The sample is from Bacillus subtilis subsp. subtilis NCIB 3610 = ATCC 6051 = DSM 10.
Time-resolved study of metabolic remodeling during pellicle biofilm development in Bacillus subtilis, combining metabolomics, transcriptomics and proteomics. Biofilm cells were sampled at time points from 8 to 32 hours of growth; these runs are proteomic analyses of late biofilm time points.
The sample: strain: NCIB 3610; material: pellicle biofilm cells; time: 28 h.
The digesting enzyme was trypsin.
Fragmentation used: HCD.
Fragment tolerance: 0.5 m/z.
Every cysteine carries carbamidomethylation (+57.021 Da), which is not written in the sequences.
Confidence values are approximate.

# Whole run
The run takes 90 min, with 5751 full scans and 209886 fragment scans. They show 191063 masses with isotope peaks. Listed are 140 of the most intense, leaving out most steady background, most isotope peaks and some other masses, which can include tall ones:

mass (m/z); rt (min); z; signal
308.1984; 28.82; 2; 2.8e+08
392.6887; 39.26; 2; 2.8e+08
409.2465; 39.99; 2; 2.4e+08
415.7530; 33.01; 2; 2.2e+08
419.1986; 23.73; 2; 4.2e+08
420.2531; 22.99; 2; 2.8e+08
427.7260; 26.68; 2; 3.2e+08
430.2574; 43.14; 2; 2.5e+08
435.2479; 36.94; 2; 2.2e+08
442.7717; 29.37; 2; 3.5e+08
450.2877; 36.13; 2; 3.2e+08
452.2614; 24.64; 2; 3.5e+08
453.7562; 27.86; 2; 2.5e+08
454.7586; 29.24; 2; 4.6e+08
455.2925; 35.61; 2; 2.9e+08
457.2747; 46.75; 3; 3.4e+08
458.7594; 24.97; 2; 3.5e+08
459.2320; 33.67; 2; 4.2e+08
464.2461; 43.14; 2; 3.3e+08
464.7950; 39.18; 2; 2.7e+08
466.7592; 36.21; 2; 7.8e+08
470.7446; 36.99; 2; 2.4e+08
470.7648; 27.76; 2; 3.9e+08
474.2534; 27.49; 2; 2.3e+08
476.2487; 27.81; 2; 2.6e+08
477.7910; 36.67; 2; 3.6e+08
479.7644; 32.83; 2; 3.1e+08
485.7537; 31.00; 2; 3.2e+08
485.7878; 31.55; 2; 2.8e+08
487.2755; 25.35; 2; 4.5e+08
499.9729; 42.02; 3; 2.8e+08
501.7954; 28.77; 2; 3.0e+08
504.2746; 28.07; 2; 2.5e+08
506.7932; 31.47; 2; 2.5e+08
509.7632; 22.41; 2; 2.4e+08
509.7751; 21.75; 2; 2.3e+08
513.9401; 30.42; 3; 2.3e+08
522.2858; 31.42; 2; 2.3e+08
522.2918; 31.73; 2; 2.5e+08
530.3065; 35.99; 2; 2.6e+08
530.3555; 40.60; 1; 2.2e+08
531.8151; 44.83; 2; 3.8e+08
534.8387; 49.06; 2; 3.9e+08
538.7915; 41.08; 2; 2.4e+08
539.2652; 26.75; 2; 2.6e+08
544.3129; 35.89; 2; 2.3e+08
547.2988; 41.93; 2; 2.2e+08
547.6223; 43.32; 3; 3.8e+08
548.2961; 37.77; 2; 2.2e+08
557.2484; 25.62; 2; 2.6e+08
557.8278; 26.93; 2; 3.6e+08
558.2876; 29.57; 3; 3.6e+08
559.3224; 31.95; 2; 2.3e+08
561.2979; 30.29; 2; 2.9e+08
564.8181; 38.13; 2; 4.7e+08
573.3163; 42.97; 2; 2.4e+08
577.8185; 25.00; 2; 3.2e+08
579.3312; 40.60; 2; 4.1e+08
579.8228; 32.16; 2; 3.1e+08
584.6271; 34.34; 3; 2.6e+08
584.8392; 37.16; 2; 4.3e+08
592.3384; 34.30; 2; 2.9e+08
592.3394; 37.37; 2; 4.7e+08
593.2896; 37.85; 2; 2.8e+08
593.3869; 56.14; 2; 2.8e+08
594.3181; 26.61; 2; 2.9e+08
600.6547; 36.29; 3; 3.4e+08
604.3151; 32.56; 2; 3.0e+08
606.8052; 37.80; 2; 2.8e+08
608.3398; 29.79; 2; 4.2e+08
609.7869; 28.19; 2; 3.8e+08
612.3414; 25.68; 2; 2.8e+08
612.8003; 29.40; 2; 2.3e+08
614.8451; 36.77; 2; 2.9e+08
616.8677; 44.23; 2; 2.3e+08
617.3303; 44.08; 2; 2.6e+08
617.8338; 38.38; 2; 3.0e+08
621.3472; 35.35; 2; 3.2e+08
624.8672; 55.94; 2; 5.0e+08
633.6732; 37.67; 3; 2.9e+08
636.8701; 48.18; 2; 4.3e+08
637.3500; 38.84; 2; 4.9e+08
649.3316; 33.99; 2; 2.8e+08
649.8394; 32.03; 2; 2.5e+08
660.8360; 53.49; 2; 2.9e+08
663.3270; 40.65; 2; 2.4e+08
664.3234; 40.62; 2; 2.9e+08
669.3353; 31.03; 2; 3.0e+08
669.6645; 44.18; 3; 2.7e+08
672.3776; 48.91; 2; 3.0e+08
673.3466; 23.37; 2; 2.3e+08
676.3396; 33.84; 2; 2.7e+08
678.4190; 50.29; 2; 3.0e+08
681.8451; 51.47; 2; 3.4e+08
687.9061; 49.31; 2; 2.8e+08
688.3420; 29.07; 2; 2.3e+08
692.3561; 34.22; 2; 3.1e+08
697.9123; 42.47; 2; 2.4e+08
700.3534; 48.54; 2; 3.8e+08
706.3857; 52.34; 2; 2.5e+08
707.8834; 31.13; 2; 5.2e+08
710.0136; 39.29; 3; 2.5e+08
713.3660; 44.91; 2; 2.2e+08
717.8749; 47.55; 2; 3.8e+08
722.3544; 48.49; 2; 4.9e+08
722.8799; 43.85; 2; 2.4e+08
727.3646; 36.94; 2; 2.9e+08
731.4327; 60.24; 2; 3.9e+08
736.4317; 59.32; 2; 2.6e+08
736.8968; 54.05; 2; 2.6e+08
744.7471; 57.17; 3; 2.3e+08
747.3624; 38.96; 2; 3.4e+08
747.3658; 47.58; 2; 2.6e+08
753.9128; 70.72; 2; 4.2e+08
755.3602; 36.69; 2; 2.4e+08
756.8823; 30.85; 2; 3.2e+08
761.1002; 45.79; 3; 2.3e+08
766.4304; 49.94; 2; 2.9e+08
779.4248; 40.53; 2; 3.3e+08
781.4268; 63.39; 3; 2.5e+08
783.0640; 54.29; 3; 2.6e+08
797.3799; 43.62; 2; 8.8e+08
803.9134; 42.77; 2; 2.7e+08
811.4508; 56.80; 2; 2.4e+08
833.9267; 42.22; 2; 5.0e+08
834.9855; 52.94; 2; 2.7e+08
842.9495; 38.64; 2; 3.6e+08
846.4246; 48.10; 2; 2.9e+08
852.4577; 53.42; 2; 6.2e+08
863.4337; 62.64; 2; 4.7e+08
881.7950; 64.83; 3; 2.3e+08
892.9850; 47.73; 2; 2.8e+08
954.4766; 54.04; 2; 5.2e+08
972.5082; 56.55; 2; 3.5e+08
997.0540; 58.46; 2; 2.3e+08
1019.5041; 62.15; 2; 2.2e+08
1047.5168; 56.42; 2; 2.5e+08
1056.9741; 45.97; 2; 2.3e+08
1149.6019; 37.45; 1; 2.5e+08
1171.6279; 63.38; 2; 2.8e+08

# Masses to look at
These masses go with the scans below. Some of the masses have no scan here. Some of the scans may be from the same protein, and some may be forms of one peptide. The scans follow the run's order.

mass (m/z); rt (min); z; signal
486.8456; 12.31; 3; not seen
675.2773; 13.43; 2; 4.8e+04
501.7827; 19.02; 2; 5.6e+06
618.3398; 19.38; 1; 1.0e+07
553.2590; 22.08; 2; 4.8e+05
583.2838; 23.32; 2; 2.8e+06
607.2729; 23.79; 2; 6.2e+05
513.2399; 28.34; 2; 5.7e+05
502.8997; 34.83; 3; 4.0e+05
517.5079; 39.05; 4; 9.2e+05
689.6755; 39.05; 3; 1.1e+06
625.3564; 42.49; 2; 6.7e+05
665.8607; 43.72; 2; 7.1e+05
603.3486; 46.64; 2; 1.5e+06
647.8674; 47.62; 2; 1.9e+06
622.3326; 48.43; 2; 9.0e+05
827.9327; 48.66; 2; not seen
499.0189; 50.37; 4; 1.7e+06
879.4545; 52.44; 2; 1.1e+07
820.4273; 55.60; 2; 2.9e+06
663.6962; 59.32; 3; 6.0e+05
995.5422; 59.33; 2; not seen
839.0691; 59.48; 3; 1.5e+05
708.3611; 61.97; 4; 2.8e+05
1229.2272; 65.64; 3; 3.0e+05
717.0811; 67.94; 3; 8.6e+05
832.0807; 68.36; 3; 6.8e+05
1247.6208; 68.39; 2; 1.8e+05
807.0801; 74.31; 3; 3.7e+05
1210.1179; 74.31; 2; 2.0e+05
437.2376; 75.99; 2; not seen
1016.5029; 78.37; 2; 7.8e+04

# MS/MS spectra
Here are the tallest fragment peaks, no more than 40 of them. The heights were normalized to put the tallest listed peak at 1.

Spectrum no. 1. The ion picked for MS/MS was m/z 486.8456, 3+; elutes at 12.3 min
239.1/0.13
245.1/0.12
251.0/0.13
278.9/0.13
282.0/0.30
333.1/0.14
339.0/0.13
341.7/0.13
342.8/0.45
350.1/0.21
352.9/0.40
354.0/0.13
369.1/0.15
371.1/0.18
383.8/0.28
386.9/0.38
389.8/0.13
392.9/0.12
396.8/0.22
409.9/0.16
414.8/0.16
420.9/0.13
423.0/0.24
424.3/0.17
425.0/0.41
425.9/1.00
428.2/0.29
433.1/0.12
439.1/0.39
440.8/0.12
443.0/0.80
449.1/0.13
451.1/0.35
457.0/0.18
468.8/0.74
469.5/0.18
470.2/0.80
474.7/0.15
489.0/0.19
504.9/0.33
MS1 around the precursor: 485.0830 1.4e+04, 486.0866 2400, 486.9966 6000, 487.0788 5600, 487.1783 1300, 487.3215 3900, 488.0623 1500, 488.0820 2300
Hits: none found

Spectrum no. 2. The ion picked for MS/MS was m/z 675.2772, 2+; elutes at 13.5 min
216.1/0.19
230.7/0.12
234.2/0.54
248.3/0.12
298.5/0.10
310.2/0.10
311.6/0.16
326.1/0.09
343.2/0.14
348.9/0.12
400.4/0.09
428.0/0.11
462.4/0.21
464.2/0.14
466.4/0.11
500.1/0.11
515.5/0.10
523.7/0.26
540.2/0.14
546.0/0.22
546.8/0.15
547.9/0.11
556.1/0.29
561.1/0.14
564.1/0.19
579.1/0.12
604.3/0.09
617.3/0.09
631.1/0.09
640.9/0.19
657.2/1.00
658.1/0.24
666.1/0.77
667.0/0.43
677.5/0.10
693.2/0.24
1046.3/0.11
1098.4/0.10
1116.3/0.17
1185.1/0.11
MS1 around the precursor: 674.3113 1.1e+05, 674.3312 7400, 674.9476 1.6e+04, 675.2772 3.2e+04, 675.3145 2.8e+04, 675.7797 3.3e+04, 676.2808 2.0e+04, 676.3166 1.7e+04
Hits:
1. SSEDHTEGSADSK: 0.99
Protein: FlaA locus 22.9 kDa protein (ylxF, P23454)
Marked peaks:
657.2 b6
666.1 prec-H2O²⁺
234.2 y2
556.1 b5
523.7 y10²⁺
658.1 b6+i
693.2 y7
216.1 y2-H2O
564.1 y6
1116.3 b11
466.4 y9²⁺
1046.3 y10
1098.4 b11-H2O

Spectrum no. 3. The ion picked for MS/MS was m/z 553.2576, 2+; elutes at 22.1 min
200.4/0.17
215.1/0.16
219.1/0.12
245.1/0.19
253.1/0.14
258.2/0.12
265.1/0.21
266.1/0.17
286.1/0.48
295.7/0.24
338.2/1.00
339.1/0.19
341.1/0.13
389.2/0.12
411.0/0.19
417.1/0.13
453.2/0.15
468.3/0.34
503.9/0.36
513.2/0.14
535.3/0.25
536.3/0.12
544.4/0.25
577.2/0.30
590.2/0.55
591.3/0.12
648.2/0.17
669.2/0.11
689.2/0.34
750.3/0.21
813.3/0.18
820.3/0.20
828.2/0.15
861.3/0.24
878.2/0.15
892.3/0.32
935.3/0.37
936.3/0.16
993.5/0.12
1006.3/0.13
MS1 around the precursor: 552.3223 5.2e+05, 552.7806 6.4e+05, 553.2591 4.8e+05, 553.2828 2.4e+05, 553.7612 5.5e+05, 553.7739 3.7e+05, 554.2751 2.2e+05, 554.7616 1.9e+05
Hits:
1. VADMVHDYR: 0.99
Protein: ATP-dependent DNA helicase RecG (recG, O34942)
Marked peaks:
338.2 y2
590.2 y4
286.1 b3
935.3 y7
503.9 y8²⁺
689.2 y5
468.3 y7²⁺
544.4 prec-H2O²⁺
295.7 y4²⁺
750.3 b7-H2O
820.3 y6
936.3 y7+i
453.2 y3
1006.3 y8
417.1 b4
389.2 a4
258.2 a3
591.3 y4+i

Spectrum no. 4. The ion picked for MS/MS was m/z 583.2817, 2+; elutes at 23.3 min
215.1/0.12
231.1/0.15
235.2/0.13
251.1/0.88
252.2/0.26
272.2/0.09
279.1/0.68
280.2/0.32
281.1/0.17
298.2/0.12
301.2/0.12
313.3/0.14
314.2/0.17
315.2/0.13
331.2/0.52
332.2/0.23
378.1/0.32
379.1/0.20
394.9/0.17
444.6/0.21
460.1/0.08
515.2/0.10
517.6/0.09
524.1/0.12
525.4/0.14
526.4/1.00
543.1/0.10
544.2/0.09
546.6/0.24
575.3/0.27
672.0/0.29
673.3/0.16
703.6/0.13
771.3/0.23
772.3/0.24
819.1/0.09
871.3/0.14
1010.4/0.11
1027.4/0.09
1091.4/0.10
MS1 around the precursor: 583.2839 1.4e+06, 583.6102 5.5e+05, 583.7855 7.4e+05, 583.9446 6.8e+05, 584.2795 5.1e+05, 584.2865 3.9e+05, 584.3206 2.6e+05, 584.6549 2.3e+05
Hits: none found

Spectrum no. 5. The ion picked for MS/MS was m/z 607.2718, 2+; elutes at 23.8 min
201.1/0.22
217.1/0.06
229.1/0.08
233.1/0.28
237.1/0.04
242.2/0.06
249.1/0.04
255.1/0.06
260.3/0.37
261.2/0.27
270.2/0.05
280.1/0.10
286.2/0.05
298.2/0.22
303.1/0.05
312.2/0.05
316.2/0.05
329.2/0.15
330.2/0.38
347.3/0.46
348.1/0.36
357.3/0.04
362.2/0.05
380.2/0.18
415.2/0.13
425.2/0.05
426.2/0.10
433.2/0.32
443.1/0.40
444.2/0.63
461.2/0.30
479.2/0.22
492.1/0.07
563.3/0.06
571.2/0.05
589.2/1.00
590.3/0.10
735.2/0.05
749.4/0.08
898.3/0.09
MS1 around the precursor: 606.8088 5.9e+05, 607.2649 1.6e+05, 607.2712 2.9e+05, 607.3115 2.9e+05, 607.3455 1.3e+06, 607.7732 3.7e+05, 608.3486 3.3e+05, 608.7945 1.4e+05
Hits: unknown

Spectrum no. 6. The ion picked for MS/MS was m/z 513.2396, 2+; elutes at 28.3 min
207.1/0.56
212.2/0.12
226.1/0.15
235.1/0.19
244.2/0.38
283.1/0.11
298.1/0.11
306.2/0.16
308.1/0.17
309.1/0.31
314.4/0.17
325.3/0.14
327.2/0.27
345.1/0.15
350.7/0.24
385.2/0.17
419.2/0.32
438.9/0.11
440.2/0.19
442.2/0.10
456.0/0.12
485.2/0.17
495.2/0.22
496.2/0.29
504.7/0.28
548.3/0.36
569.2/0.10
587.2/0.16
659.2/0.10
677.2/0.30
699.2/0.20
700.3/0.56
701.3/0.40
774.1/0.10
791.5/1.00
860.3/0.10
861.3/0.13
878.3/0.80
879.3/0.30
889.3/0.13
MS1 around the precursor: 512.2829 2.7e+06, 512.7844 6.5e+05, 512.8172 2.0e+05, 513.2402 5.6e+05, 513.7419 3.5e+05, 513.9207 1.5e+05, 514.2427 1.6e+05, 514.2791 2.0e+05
Hits:
1. FSNEELMR: 0.99
Protein: ATP-dependent DNA helicase RecG (recG, O34942)
Marked peaks:
791.5 y6
878.3 y7
207.1 a2
548.3 y4
419.2 y3
677.2 y5
879.3 y7+i
235.1 b2
306.2 y2

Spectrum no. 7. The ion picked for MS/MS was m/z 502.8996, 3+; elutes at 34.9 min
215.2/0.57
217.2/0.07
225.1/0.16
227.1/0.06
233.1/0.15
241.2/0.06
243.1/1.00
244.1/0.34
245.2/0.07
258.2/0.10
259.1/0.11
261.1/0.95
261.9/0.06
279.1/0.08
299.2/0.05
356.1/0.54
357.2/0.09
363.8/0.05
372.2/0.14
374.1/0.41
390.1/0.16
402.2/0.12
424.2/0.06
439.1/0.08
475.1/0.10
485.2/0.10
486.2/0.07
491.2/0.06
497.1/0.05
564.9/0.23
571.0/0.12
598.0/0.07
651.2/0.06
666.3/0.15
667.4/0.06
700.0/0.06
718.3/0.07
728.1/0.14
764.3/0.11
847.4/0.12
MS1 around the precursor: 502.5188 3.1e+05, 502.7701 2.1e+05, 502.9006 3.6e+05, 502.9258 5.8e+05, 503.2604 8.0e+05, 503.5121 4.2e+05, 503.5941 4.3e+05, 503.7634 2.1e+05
Hits: no peptide assigned

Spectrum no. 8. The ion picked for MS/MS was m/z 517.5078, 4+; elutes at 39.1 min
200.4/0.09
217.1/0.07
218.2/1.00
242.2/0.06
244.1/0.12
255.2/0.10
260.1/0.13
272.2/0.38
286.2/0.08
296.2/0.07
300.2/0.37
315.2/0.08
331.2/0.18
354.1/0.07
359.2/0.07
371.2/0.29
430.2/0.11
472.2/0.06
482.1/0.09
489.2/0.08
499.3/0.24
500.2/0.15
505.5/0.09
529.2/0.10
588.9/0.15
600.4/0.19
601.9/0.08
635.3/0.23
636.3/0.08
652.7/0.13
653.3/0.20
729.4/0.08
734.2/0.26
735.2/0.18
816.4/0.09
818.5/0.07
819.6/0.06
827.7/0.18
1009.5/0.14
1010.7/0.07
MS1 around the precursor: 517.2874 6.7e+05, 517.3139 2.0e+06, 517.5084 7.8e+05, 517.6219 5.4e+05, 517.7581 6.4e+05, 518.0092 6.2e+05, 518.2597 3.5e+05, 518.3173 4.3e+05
Hits:
1. VADQWYGTHPHTDWIIK: 0.90
Protein: Uncharacterized protein YhaZ (yhaZ, O07541)
Marked peaks:
734.2 y12²⁺
600.4 b5
827.7 y13²⁺
1009.5 y8
652.7 y11²⁺
260.1 y2
505.5 y8²⁺
286.2 b3
1010.7 y8+i
818.5 y13-H2O²⁺
242.2 y2-H2O

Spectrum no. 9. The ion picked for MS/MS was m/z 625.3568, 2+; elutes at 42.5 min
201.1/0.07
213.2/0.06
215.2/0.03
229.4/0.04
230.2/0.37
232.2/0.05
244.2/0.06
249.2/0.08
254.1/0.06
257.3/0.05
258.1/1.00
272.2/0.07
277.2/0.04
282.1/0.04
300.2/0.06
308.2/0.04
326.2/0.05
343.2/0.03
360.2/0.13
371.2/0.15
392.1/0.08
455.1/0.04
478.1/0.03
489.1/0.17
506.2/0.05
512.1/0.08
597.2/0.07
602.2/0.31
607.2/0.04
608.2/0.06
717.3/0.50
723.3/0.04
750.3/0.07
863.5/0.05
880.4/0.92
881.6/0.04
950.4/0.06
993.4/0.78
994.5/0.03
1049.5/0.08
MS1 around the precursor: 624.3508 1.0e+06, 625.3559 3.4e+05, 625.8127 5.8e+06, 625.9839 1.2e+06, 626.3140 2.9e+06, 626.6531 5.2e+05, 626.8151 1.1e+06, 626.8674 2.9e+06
Hits:
1. VTVSLYETLPK: 0.90
Protein: Uncharacterized protein YhaZ (yhaZ, O07541)
Marked peaks:
1049.5 y9
201.1 b2
272.2 a3
750.3 y6
950.4 y8
244.2 y2
300.2 b3
863.5 y7
282.1 b3-H2O

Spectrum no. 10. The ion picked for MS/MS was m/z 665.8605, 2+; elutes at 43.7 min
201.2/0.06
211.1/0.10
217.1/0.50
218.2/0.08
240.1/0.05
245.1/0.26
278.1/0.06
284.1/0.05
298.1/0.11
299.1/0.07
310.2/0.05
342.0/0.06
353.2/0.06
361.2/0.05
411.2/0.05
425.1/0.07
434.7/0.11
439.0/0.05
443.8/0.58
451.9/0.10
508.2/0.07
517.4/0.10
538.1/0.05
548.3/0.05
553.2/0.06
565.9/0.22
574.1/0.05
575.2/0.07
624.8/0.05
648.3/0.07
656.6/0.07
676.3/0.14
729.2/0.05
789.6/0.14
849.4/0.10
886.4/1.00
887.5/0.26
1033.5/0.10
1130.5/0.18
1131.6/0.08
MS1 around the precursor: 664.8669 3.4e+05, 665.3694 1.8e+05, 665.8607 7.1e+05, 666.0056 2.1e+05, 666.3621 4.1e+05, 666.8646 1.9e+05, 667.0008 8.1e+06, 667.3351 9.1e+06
Hits:
1. SLPFPLTNAQSR: 0.99
Protein: ATP-dependent DNA helicase RecG (recG, O34942)
Marked peaks:
886.4 y8
443.8 y8²⁺
887.5 y8+i
245.1 y2-NH3
565.9 y10²⁺
1130.5 y10
676.3 y6
298.1 b3
434.7 y8-H2O²⁺
517.4 y9²⁺
1033.5 y9
1131.6 y10+i
575.2 y5
508.2 y9-H2O²⁺
201.2 b2

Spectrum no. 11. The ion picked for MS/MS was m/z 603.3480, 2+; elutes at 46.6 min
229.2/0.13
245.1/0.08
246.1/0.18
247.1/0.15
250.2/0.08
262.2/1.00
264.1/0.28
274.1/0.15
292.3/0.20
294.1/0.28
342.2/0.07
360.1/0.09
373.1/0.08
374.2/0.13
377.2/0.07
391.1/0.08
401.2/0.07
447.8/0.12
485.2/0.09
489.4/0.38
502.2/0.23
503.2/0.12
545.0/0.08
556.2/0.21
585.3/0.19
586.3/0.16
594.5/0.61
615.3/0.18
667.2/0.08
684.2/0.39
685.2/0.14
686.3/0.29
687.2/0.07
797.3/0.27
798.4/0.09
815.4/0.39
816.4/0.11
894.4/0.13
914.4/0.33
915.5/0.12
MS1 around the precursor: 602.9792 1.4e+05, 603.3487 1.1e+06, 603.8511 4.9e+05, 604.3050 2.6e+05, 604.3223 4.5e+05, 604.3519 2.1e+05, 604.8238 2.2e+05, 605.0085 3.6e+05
Hits:
1. QYVEALTILR: 0.99
Protein: Uncharacterized protein YhaZ (yhaZ, O07541)
Marked peaks:
594.5 prec-H2O²⁺
815.4 y7
914.4 y8
686.3 y6 or b6-H2O
264.1 a2
502.2 y4
615.3 y5
274.1 b2-H2O
374.2 b3-NH3
915.5 y8+i
816.4 y7+i
485.2 y4-NH3
373.1 b3-H2O
391.1 b3
401.2 y3

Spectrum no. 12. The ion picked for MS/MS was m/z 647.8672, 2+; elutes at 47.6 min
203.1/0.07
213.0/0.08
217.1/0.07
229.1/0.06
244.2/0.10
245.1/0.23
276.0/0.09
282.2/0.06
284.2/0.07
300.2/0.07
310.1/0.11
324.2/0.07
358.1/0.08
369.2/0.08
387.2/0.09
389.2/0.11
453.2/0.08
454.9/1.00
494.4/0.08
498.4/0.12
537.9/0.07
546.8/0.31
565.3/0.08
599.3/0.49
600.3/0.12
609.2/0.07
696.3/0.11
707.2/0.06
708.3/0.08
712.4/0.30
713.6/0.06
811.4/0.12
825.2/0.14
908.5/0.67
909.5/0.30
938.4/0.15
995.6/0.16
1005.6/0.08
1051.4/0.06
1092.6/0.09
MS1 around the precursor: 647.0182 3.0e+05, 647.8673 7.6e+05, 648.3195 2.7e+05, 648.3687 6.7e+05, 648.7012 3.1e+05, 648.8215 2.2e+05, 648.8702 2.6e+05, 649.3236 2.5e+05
Hits:
1. SDPSPVLPILEK: 0.99
Protein: Uncharacterized protein YhaZ (yhaZ, O07541)
Marked peaks:
454.9 y8²⁺
908.5 y8
599.3 y5
546.8 y10²⁺
712.4 y6
909.5 y8+i
995.6 y9
600.3 y5+i
498.4 y9²⁺
811.4 y7
389.2 y3
696.3 b7
1092.6 y10
387.2 b4
276.0 y2
565.3 b6-H2O
369.2 b4-H2O
300.2 b3
537.9 y10-H2O²⁺
203.1 b2
282.2 b3-H2O
713.6 y6+i

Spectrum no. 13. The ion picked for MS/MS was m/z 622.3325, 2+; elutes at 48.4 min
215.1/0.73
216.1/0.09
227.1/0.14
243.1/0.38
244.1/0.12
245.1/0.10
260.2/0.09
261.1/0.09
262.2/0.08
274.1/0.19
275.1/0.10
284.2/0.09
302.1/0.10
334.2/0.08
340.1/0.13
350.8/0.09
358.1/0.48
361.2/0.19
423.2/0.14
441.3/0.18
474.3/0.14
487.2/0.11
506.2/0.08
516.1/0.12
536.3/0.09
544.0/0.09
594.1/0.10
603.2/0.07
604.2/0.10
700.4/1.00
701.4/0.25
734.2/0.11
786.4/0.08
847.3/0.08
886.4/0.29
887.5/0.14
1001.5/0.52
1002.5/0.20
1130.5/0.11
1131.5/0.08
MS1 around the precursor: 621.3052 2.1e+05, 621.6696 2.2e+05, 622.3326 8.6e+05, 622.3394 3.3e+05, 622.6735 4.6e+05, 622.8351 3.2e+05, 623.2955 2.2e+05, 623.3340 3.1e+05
Hits:
1. LEDWPELTLK: 0.99
Protein: Uncharacterized protein YhaZ (yhaZ, O07541)
Marked peaks:
700.4 y6
215.1 a2
1001.5 y8
358.1 b3
243.1 b2
886.4 y7
701.4 y6+i
1002.5 y8+i
361.2 y3
887.5 y7+i
474.3 y4
340.1 b3-H2O
516.1 a4
1130.5 y9
302.1 y5²⁺
260.2 y2
350.8 y6²⁺
1131.5 y9+i
603.2 y5

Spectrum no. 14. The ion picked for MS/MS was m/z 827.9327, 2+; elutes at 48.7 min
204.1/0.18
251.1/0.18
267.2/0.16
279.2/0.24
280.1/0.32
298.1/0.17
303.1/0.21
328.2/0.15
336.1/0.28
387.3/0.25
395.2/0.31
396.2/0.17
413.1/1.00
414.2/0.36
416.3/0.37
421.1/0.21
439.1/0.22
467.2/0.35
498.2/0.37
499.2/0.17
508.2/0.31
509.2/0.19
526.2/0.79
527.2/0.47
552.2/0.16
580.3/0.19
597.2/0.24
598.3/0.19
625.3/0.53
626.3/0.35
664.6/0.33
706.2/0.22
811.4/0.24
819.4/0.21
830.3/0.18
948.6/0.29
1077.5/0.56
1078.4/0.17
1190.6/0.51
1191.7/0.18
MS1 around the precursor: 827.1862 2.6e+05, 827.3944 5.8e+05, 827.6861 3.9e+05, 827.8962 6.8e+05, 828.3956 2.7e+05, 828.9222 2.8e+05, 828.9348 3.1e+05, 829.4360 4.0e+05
Hits: unknown

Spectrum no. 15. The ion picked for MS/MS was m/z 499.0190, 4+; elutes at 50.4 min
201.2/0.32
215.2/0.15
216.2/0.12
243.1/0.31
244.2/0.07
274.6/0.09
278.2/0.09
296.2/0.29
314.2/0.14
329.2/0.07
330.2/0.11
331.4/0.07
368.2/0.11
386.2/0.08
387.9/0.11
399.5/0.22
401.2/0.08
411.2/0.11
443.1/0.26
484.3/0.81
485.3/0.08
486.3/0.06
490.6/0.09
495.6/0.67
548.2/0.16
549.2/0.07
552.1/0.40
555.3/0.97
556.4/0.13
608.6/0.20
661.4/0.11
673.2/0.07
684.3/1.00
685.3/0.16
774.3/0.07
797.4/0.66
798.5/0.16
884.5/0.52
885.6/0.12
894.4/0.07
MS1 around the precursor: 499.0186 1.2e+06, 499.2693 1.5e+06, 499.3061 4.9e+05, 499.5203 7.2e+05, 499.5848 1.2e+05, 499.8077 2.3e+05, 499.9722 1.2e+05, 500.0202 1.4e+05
Hits:
1. EIYNEELISQLIHHVR: 0.99
Protein: Uncharacterized protein YhaZ (yhaZ, O07541)
Marked peaks:
495.6 y8²⁺
884.5 y7-H2O
552.1 y9²⁺
243.1 b2
608.6 y10²⁺
548.2 y4
215.2 a2
885.6 y7-H2O+i
368.2 y9³⁺
387.9 y6²⁺
411.2 y3
661.4 y5
274.6 y4²⁺
549.2 y4+i
774.3 y6
673.2 y11²⁺

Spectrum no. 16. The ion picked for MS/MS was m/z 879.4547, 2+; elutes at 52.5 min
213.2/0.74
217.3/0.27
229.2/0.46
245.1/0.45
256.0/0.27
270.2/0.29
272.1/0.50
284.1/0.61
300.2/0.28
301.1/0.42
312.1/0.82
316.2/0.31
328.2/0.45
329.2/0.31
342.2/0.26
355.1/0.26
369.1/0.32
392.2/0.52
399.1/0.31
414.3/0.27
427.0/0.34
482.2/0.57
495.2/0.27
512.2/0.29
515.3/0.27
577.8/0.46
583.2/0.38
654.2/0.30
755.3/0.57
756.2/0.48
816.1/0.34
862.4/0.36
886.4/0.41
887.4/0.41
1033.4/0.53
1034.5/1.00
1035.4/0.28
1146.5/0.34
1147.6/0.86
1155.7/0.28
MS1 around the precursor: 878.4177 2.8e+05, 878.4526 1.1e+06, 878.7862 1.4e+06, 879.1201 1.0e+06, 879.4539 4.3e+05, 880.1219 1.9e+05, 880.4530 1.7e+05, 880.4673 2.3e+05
Hits:
1. GQDPDVLFMTATPIPR: 0.90
Protein: ATP-dependent DNA helicase RecG (recG, O34942)
Marked peaks:
755.3 y7
482.2 y4
1033.4 y9
272.1 y2
301.1 b3
886.4 y8
583.2 y5
1146.5 y10
654.2 y6
495.2 b5-H2O

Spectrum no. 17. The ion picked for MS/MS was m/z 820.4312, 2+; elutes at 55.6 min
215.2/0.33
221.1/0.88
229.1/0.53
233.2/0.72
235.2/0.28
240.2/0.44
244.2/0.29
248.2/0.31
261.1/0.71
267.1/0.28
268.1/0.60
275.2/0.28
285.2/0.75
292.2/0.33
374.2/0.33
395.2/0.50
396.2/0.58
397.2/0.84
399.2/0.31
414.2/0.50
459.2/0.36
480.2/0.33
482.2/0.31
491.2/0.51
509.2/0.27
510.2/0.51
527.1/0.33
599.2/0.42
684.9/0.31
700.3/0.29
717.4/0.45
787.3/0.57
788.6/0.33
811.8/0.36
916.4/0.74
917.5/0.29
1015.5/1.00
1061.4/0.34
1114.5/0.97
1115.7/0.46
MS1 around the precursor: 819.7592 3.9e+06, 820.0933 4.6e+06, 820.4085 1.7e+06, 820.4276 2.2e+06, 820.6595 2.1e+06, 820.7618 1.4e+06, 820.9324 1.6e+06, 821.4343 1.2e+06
Hits: unknown

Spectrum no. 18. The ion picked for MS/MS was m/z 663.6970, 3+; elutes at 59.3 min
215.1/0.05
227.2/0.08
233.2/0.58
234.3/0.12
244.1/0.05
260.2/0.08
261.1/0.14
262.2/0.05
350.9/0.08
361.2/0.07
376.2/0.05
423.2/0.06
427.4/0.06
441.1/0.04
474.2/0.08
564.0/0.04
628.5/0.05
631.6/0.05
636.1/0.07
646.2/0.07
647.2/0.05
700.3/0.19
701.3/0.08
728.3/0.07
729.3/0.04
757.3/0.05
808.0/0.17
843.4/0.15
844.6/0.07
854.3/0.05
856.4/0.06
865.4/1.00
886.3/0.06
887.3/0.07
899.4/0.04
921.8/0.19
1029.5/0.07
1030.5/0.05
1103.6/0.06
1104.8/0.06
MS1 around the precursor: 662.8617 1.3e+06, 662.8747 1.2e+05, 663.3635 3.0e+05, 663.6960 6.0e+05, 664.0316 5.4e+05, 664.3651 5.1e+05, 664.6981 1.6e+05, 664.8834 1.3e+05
Compared with scan 13, the neutral mass is about 745.42 Da heavier. Shared peaks include that scan's y2, y3, y4 and y7. Moved by the same mass: scan 13's b3 to 1103.6 (b9 here).
Hits:
1. FLDTLRLEDWPELTLK: 0.99
Protein: Uncharacterized protein YhaZ (yhaZ, O07541)
Marked peaks:
865.4 b14²⁺ or y14²⁺
233.2 a2
700.3 y6 or y11²⁺
921.8 y15²⁺ or b15²⁺
261.1 b2
260.2 y2
474.2 y4
361.2 y3
728.3 b6-H2O
886.3 y7
1103.6 b9
376.2 b3

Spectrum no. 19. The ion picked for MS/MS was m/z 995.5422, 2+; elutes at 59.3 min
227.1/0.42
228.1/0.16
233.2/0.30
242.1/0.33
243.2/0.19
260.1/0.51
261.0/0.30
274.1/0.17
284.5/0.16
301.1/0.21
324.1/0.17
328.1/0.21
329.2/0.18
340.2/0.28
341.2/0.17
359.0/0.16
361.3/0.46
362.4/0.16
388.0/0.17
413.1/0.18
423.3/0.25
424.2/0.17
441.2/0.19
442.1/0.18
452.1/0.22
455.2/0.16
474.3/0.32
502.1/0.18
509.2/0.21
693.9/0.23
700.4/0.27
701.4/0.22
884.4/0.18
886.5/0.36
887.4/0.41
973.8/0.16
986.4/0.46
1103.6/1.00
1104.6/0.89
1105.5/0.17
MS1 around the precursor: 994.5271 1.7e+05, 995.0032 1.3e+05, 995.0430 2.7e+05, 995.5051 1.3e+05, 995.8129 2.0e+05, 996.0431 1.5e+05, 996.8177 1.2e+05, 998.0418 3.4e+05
Hits:
1. FLDTLRLEDWPELTLK at M+1: 0.90
Protein: Uncharacterized protein YhaZ (yhaZ, O07541)
Marked peaks:
1103.6 b9
1104.6 b9+i
260.1 y2
361.3 y3
986.4 prec-H2O²⁺
886.5 y7
242.1 y2-H2O
474.3 y4
233.2 a2
700.4 y6
693.9 b11²⁺

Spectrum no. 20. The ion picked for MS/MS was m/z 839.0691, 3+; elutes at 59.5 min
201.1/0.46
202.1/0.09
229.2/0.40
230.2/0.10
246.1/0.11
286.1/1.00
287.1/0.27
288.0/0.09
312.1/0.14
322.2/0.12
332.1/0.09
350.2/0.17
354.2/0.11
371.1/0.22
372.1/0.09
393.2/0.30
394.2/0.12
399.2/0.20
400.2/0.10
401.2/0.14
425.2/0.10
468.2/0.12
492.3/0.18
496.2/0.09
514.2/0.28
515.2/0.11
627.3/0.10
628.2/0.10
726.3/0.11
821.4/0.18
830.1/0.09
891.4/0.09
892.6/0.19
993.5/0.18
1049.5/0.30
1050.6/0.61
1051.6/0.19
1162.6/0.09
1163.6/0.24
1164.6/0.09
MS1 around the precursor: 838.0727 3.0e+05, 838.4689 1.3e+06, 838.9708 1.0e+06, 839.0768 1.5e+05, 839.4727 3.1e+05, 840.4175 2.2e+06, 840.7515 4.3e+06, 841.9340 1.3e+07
Hits: unidentified

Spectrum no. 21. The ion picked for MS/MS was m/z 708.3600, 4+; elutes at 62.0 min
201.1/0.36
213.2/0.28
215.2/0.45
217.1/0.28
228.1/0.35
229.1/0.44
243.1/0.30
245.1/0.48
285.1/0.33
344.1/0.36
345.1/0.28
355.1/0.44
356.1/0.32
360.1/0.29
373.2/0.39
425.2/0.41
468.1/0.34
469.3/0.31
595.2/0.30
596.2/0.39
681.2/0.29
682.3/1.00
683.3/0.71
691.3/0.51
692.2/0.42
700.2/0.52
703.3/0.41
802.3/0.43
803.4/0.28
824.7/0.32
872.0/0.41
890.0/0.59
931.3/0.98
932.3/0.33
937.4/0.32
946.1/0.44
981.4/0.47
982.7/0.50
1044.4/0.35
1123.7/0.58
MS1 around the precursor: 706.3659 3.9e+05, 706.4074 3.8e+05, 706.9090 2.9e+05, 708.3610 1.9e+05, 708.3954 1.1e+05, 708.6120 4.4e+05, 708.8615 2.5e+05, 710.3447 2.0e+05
Hits:
1. LDDEIGNLALEIDHMNQNISGILHR: 0.90
Protein: HTH-type transcriptional regulator CueR (cueR, O07586)
Marked peaks:
682.3 y6
981.4 y17²⁺
229.1 b2
425.2 y3
201.1 a2
344.1 b3
824.7 y14²⁺
595.2 y5
213.2 y3²⁺

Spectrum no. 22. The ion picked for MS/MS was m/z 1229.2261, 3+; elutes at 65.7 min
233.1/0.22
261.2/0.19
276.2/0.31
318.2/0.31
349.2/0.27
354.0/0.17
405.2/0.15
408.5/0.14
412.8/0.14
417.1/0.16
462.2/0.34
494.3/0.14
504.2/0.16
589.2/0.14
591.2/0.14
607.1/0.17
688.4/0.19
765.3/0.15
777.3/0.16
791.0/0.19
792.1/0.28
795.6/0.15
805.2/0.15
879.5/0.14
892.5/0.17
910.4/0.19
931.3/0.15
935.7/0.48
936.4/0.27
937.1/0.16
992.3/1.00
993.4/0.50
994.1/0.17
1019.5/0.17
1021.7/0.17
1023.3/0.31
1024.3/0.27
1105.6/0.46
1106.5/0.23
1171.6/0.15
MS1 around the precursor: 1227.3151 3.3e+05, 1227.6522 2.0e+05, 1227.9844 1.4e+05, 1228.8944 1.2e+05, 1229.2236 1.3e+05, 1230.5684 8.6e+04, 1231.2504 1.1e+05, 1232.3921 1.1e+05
Hits: no reliable match

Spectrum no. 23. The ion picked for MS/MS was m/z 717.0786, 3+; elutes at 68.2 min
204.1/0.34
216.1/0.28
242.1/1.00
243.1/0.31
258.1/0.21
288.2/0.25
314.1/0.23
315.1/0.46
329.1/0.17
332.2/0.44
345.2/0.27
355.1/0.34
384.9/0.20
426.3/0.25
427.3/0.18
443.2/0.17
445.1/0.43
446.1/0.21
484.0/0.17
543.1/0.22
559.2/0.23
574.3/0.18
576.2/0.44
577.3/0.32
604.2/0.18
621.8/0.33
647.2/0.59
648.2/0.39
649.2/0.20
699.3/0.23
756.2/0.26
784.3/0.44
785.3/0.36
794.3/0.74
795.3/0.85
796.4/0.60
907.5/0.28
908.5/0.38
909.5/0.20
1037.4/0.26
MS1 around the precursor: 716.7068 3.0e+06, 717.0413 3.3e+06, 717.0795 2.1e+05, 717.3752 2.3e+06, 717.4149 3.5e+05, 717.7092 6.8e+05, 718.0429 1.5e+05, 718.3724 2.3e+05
Hits:
1. SKLPPEKLAVFQSFMLLLS at M+1: 0.30
2. ITNIQEILPVLEQVVQQGK: 0.15
3. anything else: 0.55
Protein: HTH-type transcriptional regulator CueR (cueR, O07586), if the peptide is right
Marked peaks (top candidate):
576.2 y5
332.2 y3
445.1 y4
216.1 b2
426.3 b4
314.1 y3-H2O
329.1 b3

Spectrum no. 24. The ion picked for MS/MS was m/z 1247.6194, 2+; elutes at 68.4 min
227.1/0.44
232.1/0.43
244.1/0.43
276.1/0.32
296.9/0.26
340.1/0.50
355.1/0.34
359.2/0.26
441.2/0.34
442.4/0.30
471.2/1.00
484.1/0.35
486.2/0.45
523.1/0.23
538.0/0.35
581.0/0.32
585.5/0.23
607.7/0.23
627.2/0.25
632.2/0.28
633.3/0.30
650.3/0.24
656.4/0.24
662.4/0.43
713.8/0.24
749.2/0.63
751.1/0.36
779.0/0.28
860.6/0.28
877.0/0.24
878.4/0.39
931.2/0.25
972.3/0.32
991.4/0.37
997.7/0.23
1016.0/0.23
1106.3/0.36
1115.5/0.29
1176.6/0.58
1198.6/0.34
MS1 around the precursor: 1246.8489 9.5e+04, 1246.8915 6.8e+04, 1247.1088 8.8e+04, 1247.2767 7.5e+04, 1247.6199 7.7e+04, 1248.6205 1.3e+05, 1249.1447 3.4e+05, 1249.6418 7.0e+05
Hits:
1. MDFKQEVLDVLAEVCQDDIVK: 0.90
Protein: D-alanyl carrier protein (dltC, P39579)
Marked peaks:
1176.6 y10
878.4 b7
991.4 b8
1106.3 b9
1115.5 y19-H2O²⁺
779.0 b6
632.2 b5-H2O
359.2 y3
650.3 b5

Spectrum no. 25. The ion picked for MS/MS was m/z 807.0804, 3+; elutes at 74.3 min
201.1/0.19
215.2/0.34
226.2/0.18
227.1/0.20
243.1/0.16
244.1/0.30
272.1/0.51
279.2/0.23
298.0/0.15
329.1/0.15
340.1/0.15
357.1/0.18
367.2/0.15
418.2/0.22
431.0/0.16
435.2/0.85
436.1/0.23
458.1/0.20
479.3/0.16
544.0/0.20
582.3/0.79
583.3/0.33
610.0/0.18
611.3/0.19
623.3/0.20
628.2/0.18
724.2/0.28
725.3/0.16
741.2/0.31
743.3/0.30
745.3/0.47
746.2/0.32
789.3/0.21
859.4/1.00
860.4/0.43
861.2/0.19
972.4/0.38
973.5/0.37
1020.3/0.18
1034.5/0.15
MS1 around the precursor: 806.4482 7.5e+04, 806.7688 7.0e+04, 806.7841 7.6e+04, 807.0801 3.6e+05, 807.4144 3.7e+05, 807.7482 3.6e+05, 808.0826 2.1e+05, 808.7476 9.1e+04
Hits:
1. TLNELGIYDISDLLNYFPYR: 0.99
Protein: ATP-dependent DNA helicase RecG (recG, O34942)
Marked peaks:
859.4 y6
435.2 y3
582.3 y4
745.3 y5
860.4 y6+i
972.4 y7
215.2 b2
583.3 y4+i
741.2 b7
724.2 b13²⁺ or b7-NH3
436.1 y3+i
418.2 y3-NH3
458.1 b4
611.3 b6-NH3
628.2 b6
329.1 b3

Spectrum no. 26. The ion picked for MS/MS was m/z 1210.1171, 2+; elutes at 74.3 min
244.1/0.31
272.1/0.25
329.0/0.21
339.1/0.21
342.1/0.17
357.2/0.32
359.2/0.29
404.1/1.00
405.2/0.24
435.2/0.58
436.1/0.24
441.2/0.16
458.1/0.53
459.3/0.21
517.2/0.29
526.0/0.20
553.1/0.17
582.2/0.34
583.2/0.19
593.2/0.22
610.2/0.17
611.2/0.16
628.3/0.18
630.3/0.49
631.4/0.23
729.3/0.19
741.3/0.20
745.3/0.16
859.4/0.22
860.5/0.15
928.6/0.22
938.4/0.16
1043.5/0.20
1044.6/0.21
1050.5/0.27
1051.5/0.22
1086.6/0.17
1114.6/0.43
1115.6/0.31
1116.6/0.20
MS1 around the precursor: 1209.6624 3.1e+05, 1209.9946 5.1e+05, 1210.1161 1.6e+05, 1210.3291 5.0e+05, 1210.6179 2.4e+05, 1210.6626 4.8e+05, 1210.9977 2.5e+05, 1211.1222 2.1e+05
Same neutral mass as scan 25, in a different charge state and at about the same time. The peaks in common include scan 25's b4, b6, b7, y3, y4, y5 and y6.
Hits:
1. TLNELGIYDISDLLNYFPYR: 0.90
Protein: ATP-dependent DNA helicase RecG (recG, O34942)
Marked peaks:
435.2 y3
458.1 b4
582.2 y4
436.1 y3+i
859.4 y6
459.3 b4+i
741.3 b7
628.3 b6
610.2 b6-H2O
441.2 b4-NH3
745.3 y5
860.5 y6+i

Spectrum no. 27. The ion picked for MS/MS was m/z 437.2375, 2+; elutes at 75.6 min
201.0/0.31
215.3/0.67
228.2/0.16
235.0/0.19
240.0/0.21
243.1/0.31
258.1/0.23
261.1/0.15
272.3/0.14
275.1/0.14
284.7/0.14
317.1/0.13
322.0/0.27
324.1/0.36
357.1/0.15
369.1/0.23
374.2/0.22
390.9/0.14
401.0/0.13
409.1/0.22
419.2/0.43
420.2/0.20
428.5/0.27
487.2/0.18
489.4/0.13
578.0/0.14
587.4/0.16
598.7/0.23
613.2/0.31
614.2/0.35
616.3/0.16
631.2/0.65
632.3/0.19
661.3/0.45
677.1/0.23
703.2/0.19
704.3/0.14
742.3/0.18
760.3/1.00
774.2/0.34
Hits: no peptide assigned

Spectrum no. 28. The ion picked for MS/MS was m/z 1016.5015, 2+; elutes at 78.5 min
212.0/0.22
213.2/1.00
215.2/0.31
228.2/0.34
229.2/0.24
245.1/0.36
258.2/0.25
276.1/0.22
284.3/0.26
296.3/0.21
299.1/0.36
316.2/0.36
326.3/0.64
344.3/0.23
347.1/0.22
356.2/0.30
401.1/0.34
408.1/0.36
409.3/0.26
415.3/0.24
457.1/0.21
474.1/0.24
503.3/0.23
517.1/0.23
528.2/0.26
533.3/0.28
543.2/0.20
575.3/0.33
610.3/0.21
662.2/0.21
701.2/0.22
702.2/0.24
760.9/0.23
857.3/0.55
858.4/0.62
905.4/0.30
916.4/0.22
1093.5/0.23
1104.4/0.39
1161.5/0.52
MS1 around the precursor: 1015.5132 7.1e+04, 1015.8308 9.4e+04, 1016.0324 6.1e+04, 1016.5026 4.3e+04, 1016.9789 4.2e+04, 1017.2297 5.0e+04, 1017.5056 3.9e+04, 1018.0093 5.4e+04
Hits: unassigned

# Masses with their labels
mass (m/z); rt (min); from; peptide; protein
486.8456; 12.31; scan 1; no label; -
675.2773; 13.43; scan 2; SSEDHTEGSADSK; ylxF
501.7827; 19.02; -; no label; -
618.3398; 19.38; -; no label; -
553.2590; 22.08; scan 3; VADMVHDYR; recG
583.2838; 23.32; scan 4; no label; -
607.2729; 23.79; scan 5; no label; -
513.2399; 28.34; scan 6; FSNEELMR; recG
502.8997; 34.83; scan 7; no label; -
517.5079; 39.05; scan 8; VADQWYGTHPHTDWIIK; yhaZ
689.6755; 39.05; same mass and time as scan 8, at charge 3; VADQWYGTHPHTDWIIK; yhaZ
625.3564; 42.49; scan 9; VTVSLYETLPK; yhaZ
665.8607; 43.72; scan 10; SLPFPLTNAQSR; recG
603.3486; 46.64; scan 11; QYVEALTILR; yhaZ
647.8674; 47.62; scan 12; SDPSPVLPILEK; yhaZ
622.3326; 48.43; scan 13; LEDWPELTLK; yhaZ
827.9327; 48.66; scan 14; no label; -
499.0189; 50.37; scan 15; EIYNEELISQLIHHVR; yhaZ
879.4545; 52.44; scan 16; GQDPDVLFMTATPIPR; recG
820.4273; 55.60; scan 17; no label; -
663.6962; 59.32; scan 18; FLDTLRLEDWPELTLK; yhaZ
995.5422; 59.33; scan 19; FLDTLRLEDWPELTLK at M+1; yhaZ
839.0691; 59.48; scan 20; no label; -
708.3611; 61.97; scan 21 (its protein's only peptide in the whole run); LDDEIGNLALEIDHMNQNISGILHR; cueR (rests on one peptide)
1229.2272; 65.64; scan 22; no label; -
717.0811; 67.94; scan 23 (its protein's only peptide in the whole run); SKLPPEKLAVFQSFMLLLS at M+1 (only a guess); cueR, if the peptide is right (rests on one peptide)
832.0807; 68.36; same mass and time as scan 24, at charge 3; MDFKQEVLDVLAEVCQDDIVK; dltC
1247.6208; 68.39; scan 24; MDFKQEVLDVLAEVCQDDIVK; dltC
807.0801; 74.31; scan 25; TLNELGIYDISDLLNYFPYR; recG
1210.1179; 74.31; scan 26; TLNELGIYDISDLLNYFPYR; recG
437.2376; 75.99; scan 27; no label; -
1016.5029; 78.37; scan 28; no label; -

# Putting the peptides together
- Scans 3, 6, 10, 16, 25 and 26: 5 peptides of ATP-dependent DNA helicase RecG (recG, O34942). These scans cover residues 22-41, 241-248, 252-263, 402-417 and 631-639 of its 682 residues.
- Scans 8, 9, 11, 12, 13, 15, 18 and 19: 7 peptides of Uncharacterized protein YhaZ (yhaZ, O07541). These scans cover residues 6-21, 32-47, 53-73, 168-179 and 210-226 of its 357 residues.